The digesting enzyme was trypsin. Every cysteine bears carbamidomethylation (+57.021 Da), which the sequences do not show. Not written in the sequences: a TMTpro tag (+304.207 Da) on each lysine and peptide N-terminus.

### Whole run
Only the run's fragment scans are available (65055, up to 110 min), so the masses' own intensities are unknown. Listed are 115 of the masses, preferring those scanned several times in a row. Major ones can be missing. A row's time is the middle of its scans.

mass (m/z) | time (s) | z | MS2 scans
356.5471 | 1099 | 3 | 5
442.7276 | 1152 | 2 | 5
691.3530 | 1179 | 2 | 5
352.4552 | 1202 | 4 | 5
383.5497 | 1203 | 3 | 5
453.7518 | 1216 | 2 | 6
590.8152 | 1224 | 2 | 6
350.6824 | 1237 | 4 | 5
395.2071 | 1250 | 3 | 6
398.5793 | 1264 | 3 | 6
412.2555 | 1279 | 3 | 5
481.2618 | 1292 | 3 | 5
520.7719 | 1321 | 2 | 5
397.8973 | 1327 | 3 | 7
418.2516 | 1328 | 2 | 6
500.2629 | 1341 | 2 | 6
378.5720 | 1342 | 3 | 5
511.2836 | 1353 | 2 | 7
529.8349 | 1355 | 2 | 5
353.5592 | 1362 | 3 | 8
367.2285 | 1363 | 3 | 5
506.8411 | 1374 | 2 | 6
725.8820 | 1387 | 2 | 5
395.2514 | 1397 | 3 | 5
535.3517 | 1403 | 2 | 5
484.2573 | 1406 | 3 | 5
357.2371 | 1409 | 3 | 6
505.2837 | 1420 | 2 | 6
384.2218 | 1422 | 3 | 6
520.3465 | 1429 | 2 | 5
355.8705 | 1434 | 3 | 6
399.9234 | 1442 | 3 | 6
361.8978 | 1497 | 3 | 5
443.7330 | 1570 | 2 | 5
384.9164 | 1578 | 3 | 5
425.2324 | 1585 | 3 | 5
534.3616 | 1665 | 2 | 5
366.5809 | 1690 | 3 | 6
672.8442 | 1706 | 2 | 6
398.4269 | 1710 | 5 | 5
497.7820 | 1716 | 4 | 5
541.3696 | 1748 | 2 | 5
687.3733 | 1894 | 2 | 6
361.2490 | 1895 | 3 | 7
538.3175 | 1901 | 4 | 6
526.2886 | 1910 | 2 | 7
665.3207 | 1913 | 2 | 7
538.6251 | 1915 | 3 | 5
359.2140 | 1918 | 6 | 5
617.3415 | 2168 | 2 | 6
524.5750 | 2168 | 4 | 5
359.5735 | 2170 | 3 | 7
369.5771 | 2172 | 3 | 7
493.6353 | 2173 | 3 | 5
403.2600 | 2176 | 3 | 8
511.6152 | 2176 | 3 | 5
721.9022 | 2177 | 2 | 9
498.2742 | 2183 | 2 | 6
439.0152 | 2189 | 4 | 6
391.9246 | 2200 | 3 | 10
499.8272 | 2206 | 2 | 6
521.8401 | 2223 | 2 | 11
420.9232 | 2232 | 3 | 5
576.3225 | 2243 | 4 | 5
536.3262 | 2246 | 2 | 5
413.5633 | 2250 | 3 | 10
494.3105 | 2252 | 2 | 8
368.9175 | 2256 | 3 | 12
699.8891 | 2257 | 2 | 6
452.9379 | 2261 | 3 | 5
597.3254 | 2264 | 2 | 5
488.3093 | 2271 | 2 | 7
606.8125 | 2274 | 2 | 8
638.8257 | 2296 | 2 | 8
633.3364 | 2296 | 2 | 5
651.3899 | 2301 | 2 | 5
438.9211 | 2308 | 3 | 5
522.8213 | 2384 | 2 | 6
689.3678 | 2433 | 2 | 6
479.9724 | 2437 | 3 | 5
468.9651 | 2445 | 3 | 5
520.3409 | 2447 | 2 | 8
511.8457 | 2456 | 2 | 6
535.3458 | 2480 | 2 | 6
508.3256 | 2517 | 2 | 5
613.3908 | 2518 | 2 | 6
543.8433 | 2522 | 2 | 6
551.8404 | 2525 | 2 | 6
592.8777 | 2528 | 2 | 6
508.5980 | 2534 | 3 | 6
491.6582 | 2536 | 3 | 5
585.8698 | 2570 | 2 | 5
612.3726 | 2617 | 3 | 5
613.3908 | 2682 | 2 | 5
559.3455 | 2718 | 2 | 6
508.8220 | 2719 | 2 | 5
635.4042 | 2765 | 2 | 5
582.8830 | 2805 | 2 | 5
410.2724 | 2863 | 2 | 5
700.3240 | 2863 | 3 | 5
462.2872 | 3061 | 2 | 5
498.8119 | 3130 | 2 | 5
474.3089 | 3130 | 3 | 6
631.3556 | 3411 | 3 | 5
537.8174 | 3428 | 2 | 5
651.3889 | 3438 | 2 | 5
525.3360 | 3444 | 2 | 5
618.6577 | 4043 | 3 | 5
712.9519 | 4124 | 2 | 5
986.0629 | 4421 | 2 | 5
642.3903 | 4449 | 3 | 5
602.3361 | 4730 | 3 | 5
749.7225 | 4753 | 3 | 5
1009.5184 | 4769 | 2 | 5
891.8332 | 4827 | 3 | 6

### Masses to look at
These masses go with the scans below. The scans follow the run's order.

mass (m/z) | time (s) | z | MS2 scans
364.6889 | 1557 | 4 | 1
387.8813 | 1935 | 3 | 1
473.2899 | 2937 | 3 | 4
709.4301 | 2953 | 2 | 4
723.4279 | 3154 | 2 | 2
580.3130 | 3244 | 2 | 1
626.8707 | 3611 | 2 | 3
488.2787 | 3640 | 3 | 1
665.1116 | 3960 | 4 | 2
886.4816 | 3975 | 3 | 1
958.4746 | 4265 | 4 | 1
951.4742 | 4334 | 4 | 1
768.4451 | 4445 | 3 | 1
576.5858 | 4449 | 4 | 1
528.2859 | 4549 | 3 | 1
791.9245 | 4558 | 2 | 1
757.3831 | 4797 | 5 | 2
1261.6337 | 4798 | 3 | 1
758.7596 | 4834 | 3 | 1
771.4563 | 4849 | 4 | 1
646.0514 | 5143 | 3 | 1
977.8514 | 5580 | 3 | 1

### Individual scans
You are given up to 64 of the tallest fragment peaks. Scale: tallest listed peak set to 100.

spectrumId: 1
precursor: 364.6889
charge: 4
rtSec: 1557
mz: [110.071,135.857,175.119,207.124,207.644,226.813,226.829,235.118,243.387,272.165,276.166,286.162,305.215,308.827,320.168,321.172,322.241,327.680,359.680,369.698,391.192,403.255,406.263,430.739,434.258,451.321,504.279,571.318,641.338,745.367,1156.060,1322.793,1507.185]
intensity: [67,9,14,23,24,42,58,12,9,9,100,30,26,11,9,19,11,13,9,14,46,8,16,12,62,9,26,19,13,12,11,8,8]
Peptide matches:
* EHM(+15.99)PHIDTR | confident, 99%
Matched peaks: 110.071: imm H, 175.119: y1+, 207.124: int. PH-CO, 235.118: int. PH, 276.166: y2+, 286.162: b2++, 305.215: intact tag, 321.172: y5++, 359.680: b3++, 369.698: y6++, 391.192: y3+, 406.263: a1+, 434.258: b1+, 504.279: y4+, 571.318: b2+, 641.338: y5+

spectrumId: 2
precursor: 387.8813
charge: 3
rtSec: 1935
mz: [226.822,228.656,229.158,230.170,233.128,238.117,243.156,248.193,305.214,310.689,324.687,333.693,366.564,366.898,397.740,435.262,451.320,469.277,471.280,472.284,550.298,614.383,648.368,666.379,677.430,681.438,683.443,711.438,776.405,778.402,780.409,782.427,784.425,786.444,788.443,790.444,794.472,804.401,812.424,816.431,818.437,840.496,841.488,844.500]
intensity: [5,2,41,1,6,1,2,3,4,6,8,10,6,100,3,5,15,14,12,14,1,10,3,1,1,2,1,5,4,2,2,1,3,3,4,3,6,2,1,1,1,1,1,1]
Peptide matches: none found

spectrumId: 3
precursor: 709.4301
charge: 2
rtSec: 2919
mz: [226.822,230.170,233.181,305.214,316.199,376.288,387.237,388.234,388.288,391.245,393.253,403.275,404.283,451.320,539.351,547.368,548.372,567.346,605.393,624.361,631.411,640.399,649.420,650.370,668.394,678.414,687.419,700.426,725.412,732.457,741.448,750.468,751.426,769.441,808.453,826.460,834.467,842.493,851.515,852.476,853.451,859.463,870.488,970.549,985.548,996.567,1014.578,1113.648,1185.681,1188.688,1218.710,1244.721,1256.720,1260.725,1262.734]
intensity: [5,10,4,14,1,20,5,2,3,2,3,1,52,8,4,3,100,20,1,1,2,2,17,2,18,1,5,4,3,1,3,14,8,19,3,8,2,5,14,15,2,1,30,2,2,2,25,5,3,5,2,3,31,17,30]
Peptide matches:
* VYTTTPK | confident, 99%
Matched peaks: 305.214: intact tag, 376.288: a1+, 404.283: b1+, 451.320: y1+, 539.351: a2+, 548.372: y2+, 567.346: b2+, 631.411: y3-H2O+, 640.399: a3+, 649.420: y3+, 668.394: b3+, 700.426: p-H2O++, 732.457: y4-H2O+, 741.448: a4+, 750.468: y4+, 751.426: b4-H2O+, 769.441: b4+, 842.493: a5+, 851.515: y5+, 852.476: b5-H2O+, 870.488: b5+, 996.567: y6-H2O+, 1014.578: y6+

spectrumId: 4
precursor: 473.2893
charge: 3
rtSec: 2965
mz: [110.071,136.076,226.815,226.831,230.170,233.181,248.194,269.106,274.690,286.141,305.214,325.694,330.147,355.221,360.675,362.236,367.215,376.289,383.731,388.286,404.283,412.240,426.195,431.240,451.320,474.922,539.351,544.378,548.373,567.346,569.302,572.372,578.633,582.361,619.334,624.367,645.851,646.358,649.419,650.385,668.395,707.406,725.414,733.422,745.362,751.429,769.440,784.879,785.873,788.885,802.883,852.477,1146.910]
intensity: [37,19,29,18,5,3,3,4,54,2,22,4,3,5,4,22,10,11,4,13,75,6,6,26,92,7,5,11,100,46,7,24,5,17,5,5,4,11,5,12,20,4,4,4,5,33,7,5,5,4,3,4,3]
Same neutral mass as scan 3, at another charge. Recurring here: scan 3's b1+, b2+, b3+, b4+, y1+, y2+ and y3+.
Peptide matches:
* VYTTTPK | confident, 99%
Matched peaks: 136.076: imm Y, 274.690: y2++, 305.214: intact tag, 376.289: a1+, 404.283: b1+, 451.320: y1+, 539.351: a2+, 548.373: y2+, 567.346: b2+, 649.419: y3+, 650.385: b3-H2O+, 668.395: b3+, 751.429: b4-H2O+, 769.440: b4+, 852.477: b5-H2O+

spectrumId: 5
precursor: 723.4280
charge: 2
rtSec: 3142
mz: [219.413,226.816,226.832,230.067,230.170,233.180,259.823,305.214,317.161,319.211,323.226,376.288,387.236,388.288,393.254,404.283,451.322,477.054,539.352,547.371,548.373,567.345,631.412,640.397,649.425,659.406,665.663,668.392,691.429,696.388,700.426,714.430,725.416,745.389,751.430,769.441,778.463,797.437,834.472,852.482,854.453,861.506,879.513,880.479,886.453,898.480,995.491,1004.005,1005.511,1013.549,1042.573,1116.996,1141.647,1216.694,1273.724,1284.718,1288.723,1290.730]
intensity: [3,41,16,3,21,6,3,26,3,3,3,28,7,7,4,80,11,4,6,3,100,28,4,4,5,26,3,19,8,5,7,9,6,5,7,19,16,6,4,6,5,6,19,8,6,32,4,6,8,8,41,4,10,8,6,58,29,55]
Against scan 4, the neutral mass is about 28.00 Da heavier. Recurring here: that scan's b1+, b2+, b3+, b4+, y1+ and y2+.
Peptide matches:
* VYTTT(+27.99)PK | possible, 60%
* VYTT(+27.99)TPK | unlikely, 30%
Same sequence; the site is what is uncertain.
Matched peaks for the leading candidate: 305.214: intact tag, 376.288: a1+, 404.283: b1+, 451.322: y1+, 539.352: a2+, 548.373: y2+, 567.345: b2+, 640.397: a3+, 659.406: y3-H2O+, 668.392: b3+, 714.430: p-H2O++, 751.430: b4-H2O+, 769.441: b4+, 778.463: y4+, 861.506: y5-H2O+, 879.513: y5+, 880.479: b5-H2O+, 898.480: b5+, 1042.573: y6+

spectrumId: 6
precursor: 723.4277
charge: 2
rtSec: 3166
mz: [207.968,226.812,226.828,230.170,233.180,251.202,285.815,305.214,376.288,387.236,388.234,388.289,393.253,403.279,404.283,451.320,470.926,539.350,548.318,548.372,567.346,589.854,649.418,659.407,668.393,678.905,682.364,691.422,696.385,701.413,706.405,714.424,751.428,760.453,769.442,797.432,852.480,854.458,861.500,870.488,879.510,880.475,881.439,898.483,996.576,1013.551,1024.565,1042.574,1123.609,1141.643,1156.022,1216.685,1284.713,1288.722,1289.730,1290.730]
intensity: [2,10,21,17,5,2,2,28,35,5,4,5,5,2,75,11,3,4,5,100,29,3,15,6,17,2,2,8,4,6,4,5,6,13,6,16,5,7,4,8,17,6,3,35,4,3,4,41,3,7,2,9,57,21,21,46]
Compared with scan 4, this peptide measures about 27.99 Da heavier. Recurring here: that scan's b1+, b2+, b3+, b4+, y1+ and y2+.
Peptide matches:
* VYTTT(+27.99)PK | possible, 60%
* VYTT(+27.99)TPK | unlikely, 25%
Same sequence; the site is what is uncertain.
Matched peaks for the leading candidate: 305.214: intact tag, 376.288: a1+, 404.283: b1+, 451.320: y1+, 539.350: a2+, 548.372: y2+, 567.346: b2+, 659.407: y3-H2O+, 668.393: b3+, 714.424: p-H2O++, 751.428: b4-H2O+, 760.453: y4-H2O+, 769.442: b4+, 861.500: y5-H2O+, 870.488: a5+, 879.510: y5+, 880.475: b5-H2O+, 898.483: b5+, 1024.565: y6-H2O+, 1042.574: y6+

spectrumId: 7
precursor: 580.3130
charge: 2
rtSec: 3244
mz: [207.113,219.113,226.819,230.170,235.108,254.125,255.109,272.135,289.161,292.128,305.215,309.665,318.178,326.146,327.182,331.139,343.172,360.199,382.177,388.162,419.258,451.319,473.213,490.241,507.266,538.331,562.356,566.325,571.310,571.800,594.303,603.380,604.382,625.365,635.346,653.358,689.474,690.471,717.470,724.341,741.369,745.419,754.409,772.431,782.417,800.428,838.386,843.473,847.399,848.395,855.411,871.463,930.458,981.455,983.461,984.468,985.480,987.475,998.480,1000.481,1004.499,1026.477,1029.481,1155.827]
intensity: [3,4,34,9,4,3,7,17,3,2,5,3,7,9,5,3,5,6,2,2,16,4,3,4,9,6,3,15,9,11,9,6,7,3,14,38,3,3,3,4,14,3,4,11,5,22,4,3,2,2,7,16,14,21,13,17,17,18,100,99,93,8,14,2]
Peptide matches:
* NFSFANR | confident, 99%
Matched peaks: 272.135: y2-NH3+, 289.161: y2+, 305.215: intact tag, 343.172: y3-NH3+, 360.199: y3+, 382.177: int. FSF, 419.258: b1+, 490.241: y4-NH3+, 507.266: y4+, 538.331: a2+, 566.325: b2+, 571.310: p-H2O++, 571.800: p-NH3++, 594.303: y5+, 625.365: a3+, 635.346: b3-H2O+, 653.358: b3+, 724.341: y6-NH3+, 741.369: y6+, 772.431: a4+, 782.417: b4-H2O+, 800.428: b4+, 843.473: a5+, 871.463: b5+

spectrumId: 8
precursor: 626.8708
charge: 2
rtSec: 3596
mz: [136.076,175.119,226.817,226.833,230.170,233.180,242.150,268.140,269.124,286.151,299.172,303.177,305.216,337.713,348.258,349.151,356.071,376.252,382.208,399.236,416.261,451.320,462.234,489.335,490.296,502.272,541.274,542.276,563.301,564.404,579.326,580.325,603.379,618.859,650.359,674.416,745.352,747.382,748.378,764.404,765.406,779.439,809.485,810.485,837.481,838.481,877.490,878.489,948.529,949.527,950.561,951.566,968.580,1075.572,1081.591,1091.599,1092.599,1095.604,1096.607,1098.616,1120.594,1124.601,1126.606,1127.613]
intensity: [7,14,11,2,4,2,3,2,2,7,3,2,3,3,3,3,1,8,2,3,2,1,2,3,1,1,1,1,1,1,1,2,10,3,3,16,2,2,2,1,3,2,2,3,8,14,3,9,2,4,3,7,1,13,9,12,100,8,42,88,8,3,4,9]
Peptide matches:
* ALNAYLQR | confident, 99%
Matched peaks: 136.076: imm Y, 175.119: y1+, 286.151: y2-NH3+, 303.177: y2+, 305.216: intact tag, 348.258: a1+, 376.252: b1+, 399.236: y3-NH3+, 416.261: y3+, 489.335: b2+, 579.326: y4+, 603.379: b3+, 650.359: y5+, 674.416: b4+, 747.382: y6-NH3+, 764.404: y6+, 809.485: a5+, 837.481: b5+, 877.490: y7+, 950.561: b6+

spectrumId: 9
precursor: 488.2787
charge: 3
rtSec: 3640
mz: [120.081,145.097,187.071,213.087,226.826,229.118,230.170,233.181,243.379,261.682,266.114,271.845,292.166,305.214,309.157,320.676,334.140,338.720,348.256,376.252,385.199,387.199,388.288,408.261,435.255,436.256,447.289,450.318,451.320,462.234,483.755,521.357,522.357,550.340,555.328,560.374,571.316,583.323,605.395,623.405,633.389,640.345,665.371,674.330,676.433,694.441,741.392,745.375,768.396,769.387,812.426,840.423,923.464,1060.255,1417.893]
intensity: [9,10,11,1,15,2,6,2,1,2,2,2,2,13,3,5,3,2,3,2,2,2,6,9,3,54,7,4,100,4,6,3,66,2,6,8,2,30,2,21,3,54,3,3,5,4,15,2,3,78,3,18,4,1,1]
Peptide matches:
* MFGEATAK | confident, 99%
Matched peaks: 120.081: imm F, 187.071: int. GE, 261.682: y2++, 305.214: intact tag, 334.140: int. FGE, 338.720: y4-H2O++, 408.261: a1+, 436.256: b1+, 451.320: y1+, 522.357: y2+, 555.328: a2+, 583.323: b2+, 605.395: y3-H2O+, 623.405: y3+, 640.345: b3+, 676.433: y4-H2O+, 694.441: y4+, 741.392: a4+, 769.387: b4+, 812.426: a5+, 840.423: b5+, 923.464: b6-H2O+

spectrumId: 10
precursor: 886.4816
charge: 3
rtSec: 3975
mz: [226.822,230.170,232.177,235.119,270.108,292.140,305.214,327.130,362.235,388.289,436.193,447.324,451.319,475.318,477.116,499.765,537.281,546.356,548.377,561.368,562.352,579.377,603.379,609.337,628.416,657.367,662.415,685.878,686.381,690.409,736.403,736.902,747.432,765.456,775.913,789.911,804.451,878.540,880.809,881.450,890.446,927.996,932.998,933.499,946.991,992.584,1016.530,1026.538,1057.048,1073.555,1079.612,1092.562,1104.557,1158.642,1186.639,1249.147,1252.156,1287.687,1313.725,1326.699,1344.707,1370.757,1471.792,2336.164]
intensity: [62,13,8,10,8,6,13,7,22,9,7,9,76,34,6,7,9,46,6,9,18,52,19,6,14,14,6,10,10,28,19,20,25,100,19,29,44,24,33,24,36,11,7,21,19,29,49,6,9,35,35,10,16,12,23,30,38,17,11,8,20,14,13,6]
Peptide matches:
* GLAGSGGPDGITGPHSNIWQK | confident, 99%
Matched peaks: 235.119: int. PH, 270.108: int. GPD, 292.140: int. GPH, 305.214: intact tag, 327.130: int. GGPD, 362.235: b1+, 436.193: int. PHSN, 447.324: a2+, 451.319: y1+, 475.318: b2+, 546.356: b3+, 561.368: y2-H2O+, 562.352: y2-NH3+, 579.377: y2+, 603.379: b4+, 657.367: y8++, 662.415: a5+, 685.878: y9++, 686.381: y9++ 13C, 690.409: b5+, 736.403: y10++, 736.902: y10++ 13C, 747.432: b6+, 765.456: y3+, 789.911: b15++, 804.451: b7+, 878.540: y4+, 880.809: p-NH3+++, 881.450: b17-H2O++, 890.446: b17++, 946.991: b18++, 992.584: y5+, 1016.530: b9+, 1073.555: b10+, 1079.612: y6+, 1158.642: a11+, 1186.639: b11+, 1287.687: b12+, 1313.725: y8+, 1326.699: b13-H2O+, 1344.707: b13+, 1370.757: y9+, 1471.792: y10+

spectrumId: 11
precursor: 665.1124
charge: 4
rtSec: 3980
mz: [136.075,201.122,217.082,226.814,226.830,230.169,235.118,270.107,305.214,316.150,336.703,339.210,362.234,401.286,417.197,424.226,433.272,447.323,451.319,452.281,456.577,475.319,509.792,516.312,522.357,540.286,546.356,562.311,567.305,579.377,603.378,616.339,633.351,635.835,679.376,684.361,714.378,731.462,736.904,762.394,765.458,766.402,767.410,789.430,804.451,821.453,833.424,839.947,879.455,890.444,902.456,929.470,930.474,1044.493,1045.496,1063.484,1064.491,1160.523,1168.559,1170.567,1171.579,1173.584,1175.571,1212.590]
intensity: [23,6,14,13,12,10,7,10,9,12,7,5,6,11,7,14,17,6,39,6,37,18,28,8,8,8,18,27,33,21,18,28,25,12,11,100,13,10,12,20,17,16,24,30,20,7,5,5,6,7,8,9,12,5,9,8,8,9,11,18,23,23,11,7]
The same neutral mass as scan 10, at another charge and at about the same time. Recurring here: that scan's b2+, b3+, b4+, b7+, b17++, y1+, y2+ and y3+.
Peptide matches:
* GLAGSGGPDGITGPHSNIWQK | confident, 99%
Matched peaks: 305.214: intact tag, 362.234: b1+, 447.323: a2+, 451.319: y1+, 475.319: b2+, 546.356: b3+, 579.377: y2+, 603.378: b4+, 765.458: y3+, 804.451: b7+, 821.453: y12++, 833.424: b16++, 890.444: b17++
Likely also present: QEAEADDYSYDLLR/3 at m/z 664.66, with 401.286: y3+, 516.312: y4+, 562.311: b2+, 633.351: b3+, 679.376: y5+, 762.394: b4+, 929.470: y7+, 1044.493: y8+, 1063.484: b7+

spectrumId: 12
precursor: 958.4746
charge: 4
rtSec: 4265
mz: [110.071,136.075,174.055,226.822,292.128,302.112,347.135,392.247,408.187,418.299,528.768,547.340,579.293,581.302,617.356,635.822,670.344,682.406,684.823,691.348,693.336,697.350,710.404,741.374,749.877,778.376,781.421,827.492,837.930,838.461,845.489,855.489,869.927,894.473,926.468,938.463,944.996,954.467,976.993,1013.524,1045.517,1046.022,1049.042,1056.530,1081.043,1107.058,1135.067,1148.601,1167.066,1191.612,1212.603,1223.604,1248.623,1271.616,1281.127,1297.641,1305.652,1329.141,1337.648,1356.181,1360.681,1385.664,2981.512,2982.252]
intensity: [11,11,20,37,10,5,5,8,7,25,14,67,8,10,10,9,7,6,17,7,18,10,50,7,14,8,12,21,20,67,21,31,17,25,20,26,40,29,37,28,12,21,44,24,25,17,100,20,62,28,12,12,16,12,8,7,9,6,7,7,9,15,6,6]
Peptide matches:
* LEYQW(+31.99)TNNIGDAHTIGTRPDNGM(+15.99)LSLGVSYR | probable, 90%
Matched peaks: 110.071: imm H, 136.075: imm Y, 292.128: int. YQ, 347.135: int. QW(+31.99), 408.187: y3-NH3+, 418.299: b1+, 547.340: b2+, 581.302: y5+, 682.406: a3+, 697.350: y19+++, 710.404: b3+, 778.376: y22+++, 781.421: y7+, 837.930: y16-CH4SO++, 838.461: b4+, 869.927: y16++, 894.473: y17-CH4SO++, 926.468: y17++, 944.996: y18-CH4SO++, 976.993: y18++, 1013.524: y19-CH4SO++, 1045.517: y19++, 1046.022: y19++ 13C, 1049.042: y20-CH4SO++, 1056.530: b5+, 1081.043: y20++, 1135.067: y22-CH4SO++, 1148.601: y11-CH4SO+, 1167.066: y22++, 1191.612: y23-CH4SO++, 1212.603: y11+, 1223.604: y23++, 1271.616: b7+, 1305.652: y25-CH4SO++, 1329.141: y25-NH3++, 1337.648: y25++, 1360.681: y13-CH4SO+, 1385.664: b8+

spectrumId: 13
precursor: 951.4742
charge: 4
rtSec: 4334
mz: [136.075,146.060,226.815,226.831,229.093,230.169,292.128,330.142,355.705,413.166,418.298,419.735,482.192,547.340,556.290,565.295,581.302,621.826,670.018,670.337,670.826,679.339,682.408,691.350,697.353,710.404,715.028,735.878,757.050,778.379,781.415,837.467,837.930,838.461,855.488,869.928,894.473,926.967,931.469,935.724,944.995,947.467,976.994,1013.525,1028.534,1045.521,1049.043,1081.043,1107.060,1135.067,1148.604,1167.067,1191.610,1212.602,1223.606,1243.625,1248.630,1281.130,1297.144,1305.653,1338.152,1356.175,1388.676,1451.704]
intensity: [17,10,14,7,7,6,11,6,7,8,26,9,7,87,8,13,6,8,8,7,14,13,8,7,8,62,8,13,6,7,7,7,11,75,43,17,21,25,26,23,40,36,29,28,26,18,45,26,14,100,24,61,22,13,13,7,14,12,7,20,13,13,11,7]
Compared with scan 12, the neutral mass is about 28.00 Da lighter. Recurring here: that scan's y16++, y18++, y19++, y19+++, y20++, y22++, y22+++ and y23++. Moved by the same mass: scan 12's b5+ to 1028.534, b7+ to 1243.625.
Peptide matches:
* LEYQW(+3.99)TNNIGDAHTIGTRPDNGM(+15.99)LSLGVSYR | probable, 90%
Matched peaks: 136.075: imm Y, 229.093: int. NN, 292.128: int. YQ, 330.142: int. TNN, 418.298: b1+, 547.340: b2+, 581.302: y5+, 682.408: a3+, 697.353: y19+++, 710.404: b3+, 778.379: y22+++, 781.415: y7+, 837.930: y16-CH4SO++, 838.461: b4+, 869.928: y16++, 944.995: y18-CH4SO++, 976.994: y18++, 1013.525: y19-CH4SO++, 1028.534: b5+, 1045.521: y19++, 1049.043: y20-CH4SO++, 1081.043: y20++, 1135.067: y22-CH4SO++, 1148.604: y11-CH4SO+, 1167.067: y22++, 1191.610: y23-CH4SO++, 1212.602: y11+, 1223.606: y23++, 1243.625: b7+

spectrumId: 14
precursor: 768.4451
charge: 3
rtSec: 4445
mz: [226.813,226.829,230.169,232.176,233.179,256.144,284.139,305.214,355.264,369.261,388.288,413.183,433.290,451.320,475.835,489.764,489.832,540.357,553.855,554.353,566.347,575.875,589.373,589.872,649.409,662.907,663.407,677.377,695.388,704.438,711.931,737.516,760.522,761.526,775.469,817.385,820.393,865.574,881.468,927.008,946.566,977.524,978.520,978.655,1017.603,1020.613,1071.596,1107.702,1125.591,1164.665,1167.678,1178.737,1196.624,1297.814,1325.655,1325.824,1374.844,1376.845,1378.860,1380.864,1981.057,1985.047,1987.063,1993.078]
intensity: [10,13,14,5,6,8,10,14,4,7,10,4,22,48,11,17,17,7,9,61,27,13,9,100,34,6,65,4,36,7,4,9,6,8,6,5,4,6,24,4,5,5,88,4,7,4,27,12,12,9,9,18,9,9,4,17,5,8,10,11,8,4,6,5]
Peptide matches:
* KQIEAFPWEDK | confident, 99%
Matched peaks: 256.144: int. PW-CO, 284.139: int. PW, 305.214: intact tag, 369.261: b1++, 413.183: int. PWE, 433.290: b2++, 451.320: y1+, 489.764: y5++, 489.832: b3++, 554.353: b4++, 566.347: y2+, 589.872: b5++, 663.407: b6++, 677.377: y3-H2O+, 695.388: y3+, 711.931: b7++, 737.516: b1+, 865.574: b2+, 881.468: y4+, 927.008: b10++, 978.520: y5+, 978.655: b3+, 1107.702: b4+, 1125.591: y6+, 1178.737: b5+, 1196.624: y7+

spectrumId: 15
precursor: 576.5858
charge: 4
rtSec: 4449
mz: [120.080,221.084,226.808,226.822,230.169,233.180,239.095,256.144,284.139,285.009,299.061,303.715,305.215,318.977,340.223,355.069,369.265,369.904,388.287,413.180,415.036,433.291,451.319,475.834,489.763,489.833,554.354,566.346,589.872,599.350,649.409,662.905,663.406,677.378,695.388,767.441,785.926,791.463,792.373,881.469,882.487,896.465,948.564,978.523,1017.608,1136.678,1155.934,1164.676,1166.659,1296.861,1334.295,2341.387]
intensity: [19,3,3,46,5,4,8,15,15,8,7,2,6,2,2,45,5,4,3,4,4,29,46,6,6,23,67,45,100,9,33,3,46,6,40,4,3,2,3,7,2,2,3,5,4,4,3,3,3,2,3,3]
The same neutral mass as scan 14, at another charge and at about the same time. Recurring here: scan 14's b5++, b6++, y1+, y2+, y3+, y4+, y5+ and y5++.
Peptide matches:
* KQIEAFPWEDK | confident, 99%
Matched peaks: 120.080: imm F, 256.144: int. PW-CO, 284.139: int. PW, 305.215: intact tag, 369.265: b1++, 413.180: int. PWE, 433.291: b2++, 451.319: y1+, 489.763: y5++, 489.833: b3++, 554.354: b4++, 566.346: y2+, 589.872: b5++, 663.406: b6++, 677.378: y3-H2O+, 695.388: y3+, 881.469: y4+, 978.523: y5+

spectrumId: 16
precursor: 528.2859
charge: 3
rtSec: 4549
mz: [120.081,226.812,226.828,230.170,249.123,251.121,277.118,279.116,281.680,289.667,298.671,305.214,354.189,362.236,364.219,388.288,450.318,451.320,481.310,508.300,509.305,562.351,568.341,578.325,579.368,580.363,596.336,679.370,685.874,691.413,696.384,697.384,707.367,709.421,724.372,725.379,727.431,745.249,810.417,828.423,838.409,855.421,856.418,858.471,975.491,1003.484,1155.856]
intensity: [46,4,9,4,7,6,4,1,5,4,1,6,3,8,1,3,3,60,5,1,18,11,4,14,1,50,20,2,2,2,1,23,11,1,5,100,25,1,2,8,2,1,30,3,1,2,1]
Peptide matches:
* GFSEMFEK | confident, 99%
Matched peaks: 120.081: imm F, 249.123: int. FE-CO, 251.121: int. MF-CO, 277.118: int. FE, 279.116: int. MF, 281.680: y2-H2O++, 305.214: intact tag, 362.236: b1+, 364.219: y3++, 451.320: y1+, 481.310: a2+, 509.305: b2+, 562.351: y2-H2O+, 568.341: a3+, 578.325: b3-H2O+, 580.363: y2+, 596.336: b3+, 697.384: a4+, 707.367: b4-H2O+, 709.421: y3-H2O+, 725.379: b4+, 727.431: y3+, 828.423: a5+, 838.409: b5-H2O+, 856.418: b5+, 858.471: y4+, 975.491: a6+, 1003.484: b6+

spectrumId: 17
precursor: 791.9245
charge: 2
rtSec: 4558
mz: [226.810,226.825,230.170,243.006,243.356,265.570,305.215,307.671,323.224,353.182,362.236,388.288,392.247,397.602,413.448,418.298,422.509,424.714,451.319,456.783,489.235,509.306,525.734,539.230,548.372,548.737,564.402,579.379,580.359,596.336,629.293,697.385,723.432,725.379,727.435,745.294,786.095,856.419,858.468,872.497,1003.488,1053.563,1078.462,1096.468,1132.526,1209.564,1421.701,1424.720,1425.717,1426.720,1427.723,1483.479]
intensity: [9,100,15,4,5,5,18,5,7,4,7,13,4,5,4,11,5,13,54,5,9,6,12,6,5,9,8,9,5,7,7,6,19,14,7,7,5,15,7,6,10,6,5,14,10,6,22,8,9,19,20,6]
The same neutral mass as scan 16, at another charge and at about the same time. Recurring here: that scan's b3+, b4+, b5+, b6+, y1+, y2+, y3+ and y4+.
Peptide matches:
* GFSEMFEK | confident, 99%
Matched peaks: 305.215: intact tag, 362.236: b1+, 451.319: y1+, 509.306: b2+, 580.359: y2+, 596.336: b3+, 697.385: a4+, 725.379: b4+, 727.435: y3+, 856.419: b5+, 858.468: y4+, 1003.488: b6+, 1132.526: b7+

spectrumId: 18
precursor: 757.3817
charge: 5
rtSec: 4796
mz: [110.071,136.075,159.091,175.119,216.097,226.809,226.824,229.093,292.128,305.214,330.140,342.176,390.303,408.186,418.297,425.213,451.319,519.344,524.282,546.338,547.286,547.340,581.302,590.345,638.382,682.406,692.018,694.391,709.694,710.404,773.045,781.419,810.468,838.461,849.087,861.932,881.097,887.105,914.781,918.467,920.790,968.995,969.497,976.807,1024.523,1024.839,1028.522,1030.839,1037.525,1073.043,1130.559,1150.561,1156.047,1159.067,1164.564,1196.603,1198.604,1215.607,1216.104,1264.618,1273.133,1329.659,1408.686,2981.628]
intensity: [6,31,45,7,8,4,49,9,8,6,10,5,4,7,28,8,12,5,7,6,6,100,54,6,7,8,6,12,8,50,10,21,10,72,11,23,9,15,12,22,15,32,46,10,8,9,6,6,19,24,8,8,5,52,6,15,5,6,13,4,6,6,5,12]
Compared with scan 13, the neutral mass is about 20.00 Da lighter. The peaks in common include scan 13's b1+, b2+, b3+, b4+, y5+ and y7+.
Peptide matches:
* LEYQWTNNIGDAHTIGTRPDNGMLSLGVSYR | confident, 99%
Matched peaks: 110.071: imm H, 136.075: imm Y, 159.091: imm W, 175.119: y1+, 216.097: int. TN, 229.093: int. NN, 292.128: int. YQ, 305.214: intact tag, 330.140: int. TNN, 342.176: int. NNI, 390.303: a1+, 408.186: y3-NH3+, 418.297: b1+, 425.213: y3+, 519.344: a2+, 524.282: y4+, 547.340: b2+, 581.302: y5+, 682.406: a3+, 692.018: y19+++, 694.391: y6+, 710.404: b3+, 773.045: y22+++, 781.419: y7+, 810.468: a4+, 838.461: b4+, 861.932: y16++, 918.467: y17++, 968.995: y18++, 969.497: y18++ 13C, 1028.522: y19-H2O++, 1037.525: y19++, 1073.043: y20++, 1130.559: y21++, 1150.561: y22-NH3++, 1159.067: y22++, 1196.603: y11+, 1215.607: y23++, 1216.104: y23++ 13C, 1329.659: y25++, 1408.686: y13+

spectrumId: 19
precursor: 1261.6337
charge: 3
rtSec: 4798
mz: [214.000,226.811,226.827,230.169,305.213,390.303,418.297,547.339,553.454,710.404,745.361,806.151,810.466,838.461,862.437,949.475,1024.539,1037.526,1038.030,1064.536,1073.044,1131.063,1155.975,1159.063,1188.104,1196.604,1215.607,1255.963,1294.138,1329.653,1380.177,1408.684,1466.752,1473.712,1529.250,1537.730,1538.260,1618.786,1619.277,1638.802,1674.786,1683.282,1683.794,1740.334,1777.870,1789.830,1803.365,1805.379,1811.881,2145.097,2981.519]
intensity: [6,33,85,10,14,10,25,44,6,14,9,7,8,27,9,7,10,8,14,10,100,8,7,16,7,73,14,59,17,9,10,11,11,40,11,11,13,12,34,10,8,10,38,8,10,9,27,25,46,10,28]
Same neutral mass as scan 18, in a different charge state and at about the same time. Recurring here: scan 18's b4+, y11+, y13+, y19++, y20++, y22++, y23++ and y25++.
Peptide matches:
* LEYQWTNNIGDAHTIGTRPDNGMLSLGVSYR | probable, 90%
Matched peaks: 305.213: intact tag, 390.303: a1+, 418.297: b1+, 547.339: b2+, 710.404: b3+, 810.466: a4+, 838.461: b4+, 1024.539: b5+, 1037.526: y19++, 1038.030: y19++ 13C, 1073.044: y20++, 1159.063: y22++, 1188.104: b18++, 1196.604: y11+, 1215.607: y23++, 1255.963: p-NH3+++, 1294.138: b20++, 1329.653: y25++, 1380.177: y26++, 1408.684: y13+, 1466.752: b9+, 1618.786: y29++, 1619.277: y29++ 13C, 1638.802: b11+, 1674.786: y30-NH3++, 1683.282: y30++, 1683.794: y30++ 13C, 2145.097: y20+

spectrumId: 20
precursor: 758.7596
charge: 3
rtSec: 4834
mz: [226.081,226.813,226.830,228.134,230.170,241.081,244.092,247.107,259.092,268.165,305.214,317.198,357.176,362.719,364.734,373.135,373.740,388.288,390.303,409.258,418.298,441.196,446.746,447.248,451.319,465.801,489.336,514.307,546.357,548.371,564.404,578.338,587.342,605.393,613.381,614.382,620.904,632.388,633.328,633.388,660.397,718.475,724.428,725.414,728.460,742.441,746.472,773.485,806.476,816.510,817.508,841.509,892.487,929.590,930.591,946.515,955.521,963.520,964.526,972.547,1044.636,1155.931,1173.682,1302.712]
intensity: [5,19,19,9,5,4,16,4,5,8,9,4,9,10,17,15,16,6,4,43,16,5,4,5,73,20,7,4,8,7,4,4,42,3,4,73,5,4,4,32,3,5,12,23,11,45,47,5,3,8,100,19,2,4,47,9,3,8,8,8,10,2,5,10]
Peptide matches:
* IAGSLALNEEMVQYK | confident, 99%
Matched peaks: 226.081: int. NE-H2O, 228.134: int. LN, 241.081: int. EE-H2O, 244.092: int. NE, 259.092: int. EE, 305.214: intact tag, 357.176: int. LNE, 373.135: int. NEE, 390.303: a1+, 418.298: b1+, 451.319: y1+, 489.336: b2+, 546.357: b3+, 605.393: a4+, 614.382: y2+, 633.388: b4+, 718.475: a5+, 724.428: y3-H2O+, 725.414: y3-NH3+, 728.460: b5-H2O+, 742.441: y3+, 746.472: b5+, 817.508: b6+, 841.509: y4+, 930.591: b7+, 955.521: y5-NH3+, 972.547: y5+, 1044.636: b8+, 1173.682: b9+, 1302.712: b10+

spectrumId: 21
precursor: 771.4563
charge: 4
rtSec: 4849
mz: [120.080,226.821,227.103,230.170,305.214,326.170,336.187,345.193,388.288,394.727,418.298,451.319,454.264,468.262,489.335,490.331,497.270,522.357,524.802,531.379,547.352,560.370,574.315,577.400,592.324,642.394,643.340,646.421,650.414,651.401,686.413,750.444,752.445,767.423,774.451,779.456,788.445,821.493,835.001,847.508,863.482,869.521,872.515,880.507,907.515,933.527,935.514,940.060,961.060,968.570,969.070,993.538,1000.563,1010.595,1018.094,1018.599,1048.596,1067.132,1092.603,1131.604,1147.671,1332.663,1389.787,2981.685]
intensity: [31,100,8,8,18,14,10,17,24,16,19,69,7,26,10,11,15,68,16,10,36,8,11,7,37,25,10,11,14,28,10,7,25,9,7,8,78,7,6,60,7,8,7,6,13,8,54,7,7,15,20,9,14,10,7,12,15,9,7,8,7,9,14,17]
Peptide matches:
* EGTPVFLVGGKPEVLAQTEAK | confident, 99%
Matched peaks: 120.080: imm F, 227.103: int. PE, 305.214: intact tag, 326.170: int. PEV, 451.319: y1+, 490.331: int. GK, 522.357: y2+, 547.352: int. GGK, 574.315: b3-H2O+, 592.324: b3+, 646.421: int. VGGK, 651.401: y3+, 752.445: y4+, 788.445: b5+, 847.508: b11++, 863.482: y5-NH3+, 880.507: y5+, 907.515: a6+, 933.527: y6-H2O+, 935.514: b6+, 940.060: y12++, 968.570: y13++, 969.070: y13++ 13C, 1018.094: y14++, 1018.599: y14++ 13C, 1048.596: b7+, 1147.671: b8+, 1389.787: y10+

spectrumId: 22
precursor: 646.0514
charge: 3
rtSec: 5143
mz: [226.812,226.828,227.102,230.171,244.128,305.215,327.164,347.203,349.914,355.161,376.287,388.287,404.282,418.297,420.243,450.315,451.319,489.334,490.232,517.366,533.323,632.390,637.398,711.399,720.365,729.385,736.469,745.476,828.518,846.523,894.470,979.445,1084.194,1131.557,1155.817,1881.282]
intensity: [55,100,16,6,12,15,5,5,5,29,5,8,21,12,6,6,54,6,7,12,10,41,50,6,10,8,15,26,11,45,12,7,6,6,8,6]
Peptide matches:
* VLDLTPEQVWK | confident, 99%
Matched peaks: 227.102: int. PE, 305.215: intact tag, 355.161: int. PEQ, 376.287: a1+, 404.282: b1+, 451.319: y1+, 517.366: b2+, 632.390: b3+, 637.398: y2+, 736.469: y3+, 745.476: b4+, 828.518: b5-H2O+, 846.523: b5+

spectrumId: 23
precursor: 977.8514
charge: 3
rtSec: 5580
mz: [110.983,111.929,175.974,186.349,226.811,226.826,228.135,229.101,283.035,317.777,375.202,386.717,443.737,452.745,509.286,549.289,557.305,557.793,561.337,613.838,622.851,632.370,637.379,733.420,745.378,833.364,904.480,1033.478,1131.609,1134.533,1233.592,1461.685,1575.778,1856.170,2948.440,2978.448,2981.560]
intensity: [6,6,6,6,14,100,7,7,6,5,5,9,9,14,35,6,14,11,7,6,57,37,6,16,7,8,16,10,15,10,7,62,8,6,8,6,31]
Peptide matches:
* ANAATGNLNILLPMVTSLDEVDEAR | probable, 90%
Matched peaks: 375.202: y3+, 561.337: b3+, 632.370: b4+, 733.420: b5+, 833.364: y7+, 904.480: b7+, 1033.478: y9+, 1131.609: b9+, 1134.533: y10+, 1233.592: y11+, 1461.685: y13+

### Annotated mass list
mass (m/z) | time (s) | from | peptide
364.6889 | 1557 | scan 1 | EHM(+15.99)PHIDTR
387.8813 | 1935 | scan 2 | no label
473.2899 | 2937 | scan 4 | VYTTTPK
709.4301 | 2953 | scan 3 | VYTTTPK
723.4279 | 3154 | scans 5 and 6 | VYTTT(+27.99)PK (site uncertain)
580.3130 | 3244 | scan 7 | NFSFANR
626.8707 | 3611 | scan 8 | ALNAYLQR
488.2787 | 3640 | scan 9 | MFGEATAK
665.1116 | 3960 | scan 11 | GLAGSGGPDGITGPHSNIWQK
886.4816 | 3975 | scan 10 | GLAGSGGPDGITGPHSNIWQK
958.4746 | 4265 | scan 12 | LEYQW(+31.99)TNNIGDAHTIGTRPDNGM(+15.99)LSLGVSYR
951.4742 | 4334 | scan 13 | LEYQW(+3.99)TNNIGDAHTIGTRPDNGM(+15.99)LSLGVSYR
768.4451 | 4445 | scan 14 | KQIEAFPWEDK
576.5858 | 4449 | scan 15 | KQIEAFPWEDK
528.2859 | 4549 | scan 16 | GFSEMFEK
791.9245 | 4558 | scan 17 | GFSEMFEK
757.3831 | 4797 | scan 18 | LEYQWTNNIGDAHTIGTRPDNGMLSLGVSYR
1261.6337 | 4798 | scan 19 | LEYQWTNNIGDAHTIGTRPDNGMLSLGVSYR
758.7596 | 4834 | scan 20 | IAGSLALNEEMVQYK
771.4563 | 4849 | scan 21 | EGTPVFLVGGKPEVLAQTEAK
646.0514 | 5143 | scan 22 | VLDLTPEQVWK
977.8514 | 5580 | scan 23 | ANAATGNLNILLPMVTSLDEVDEAR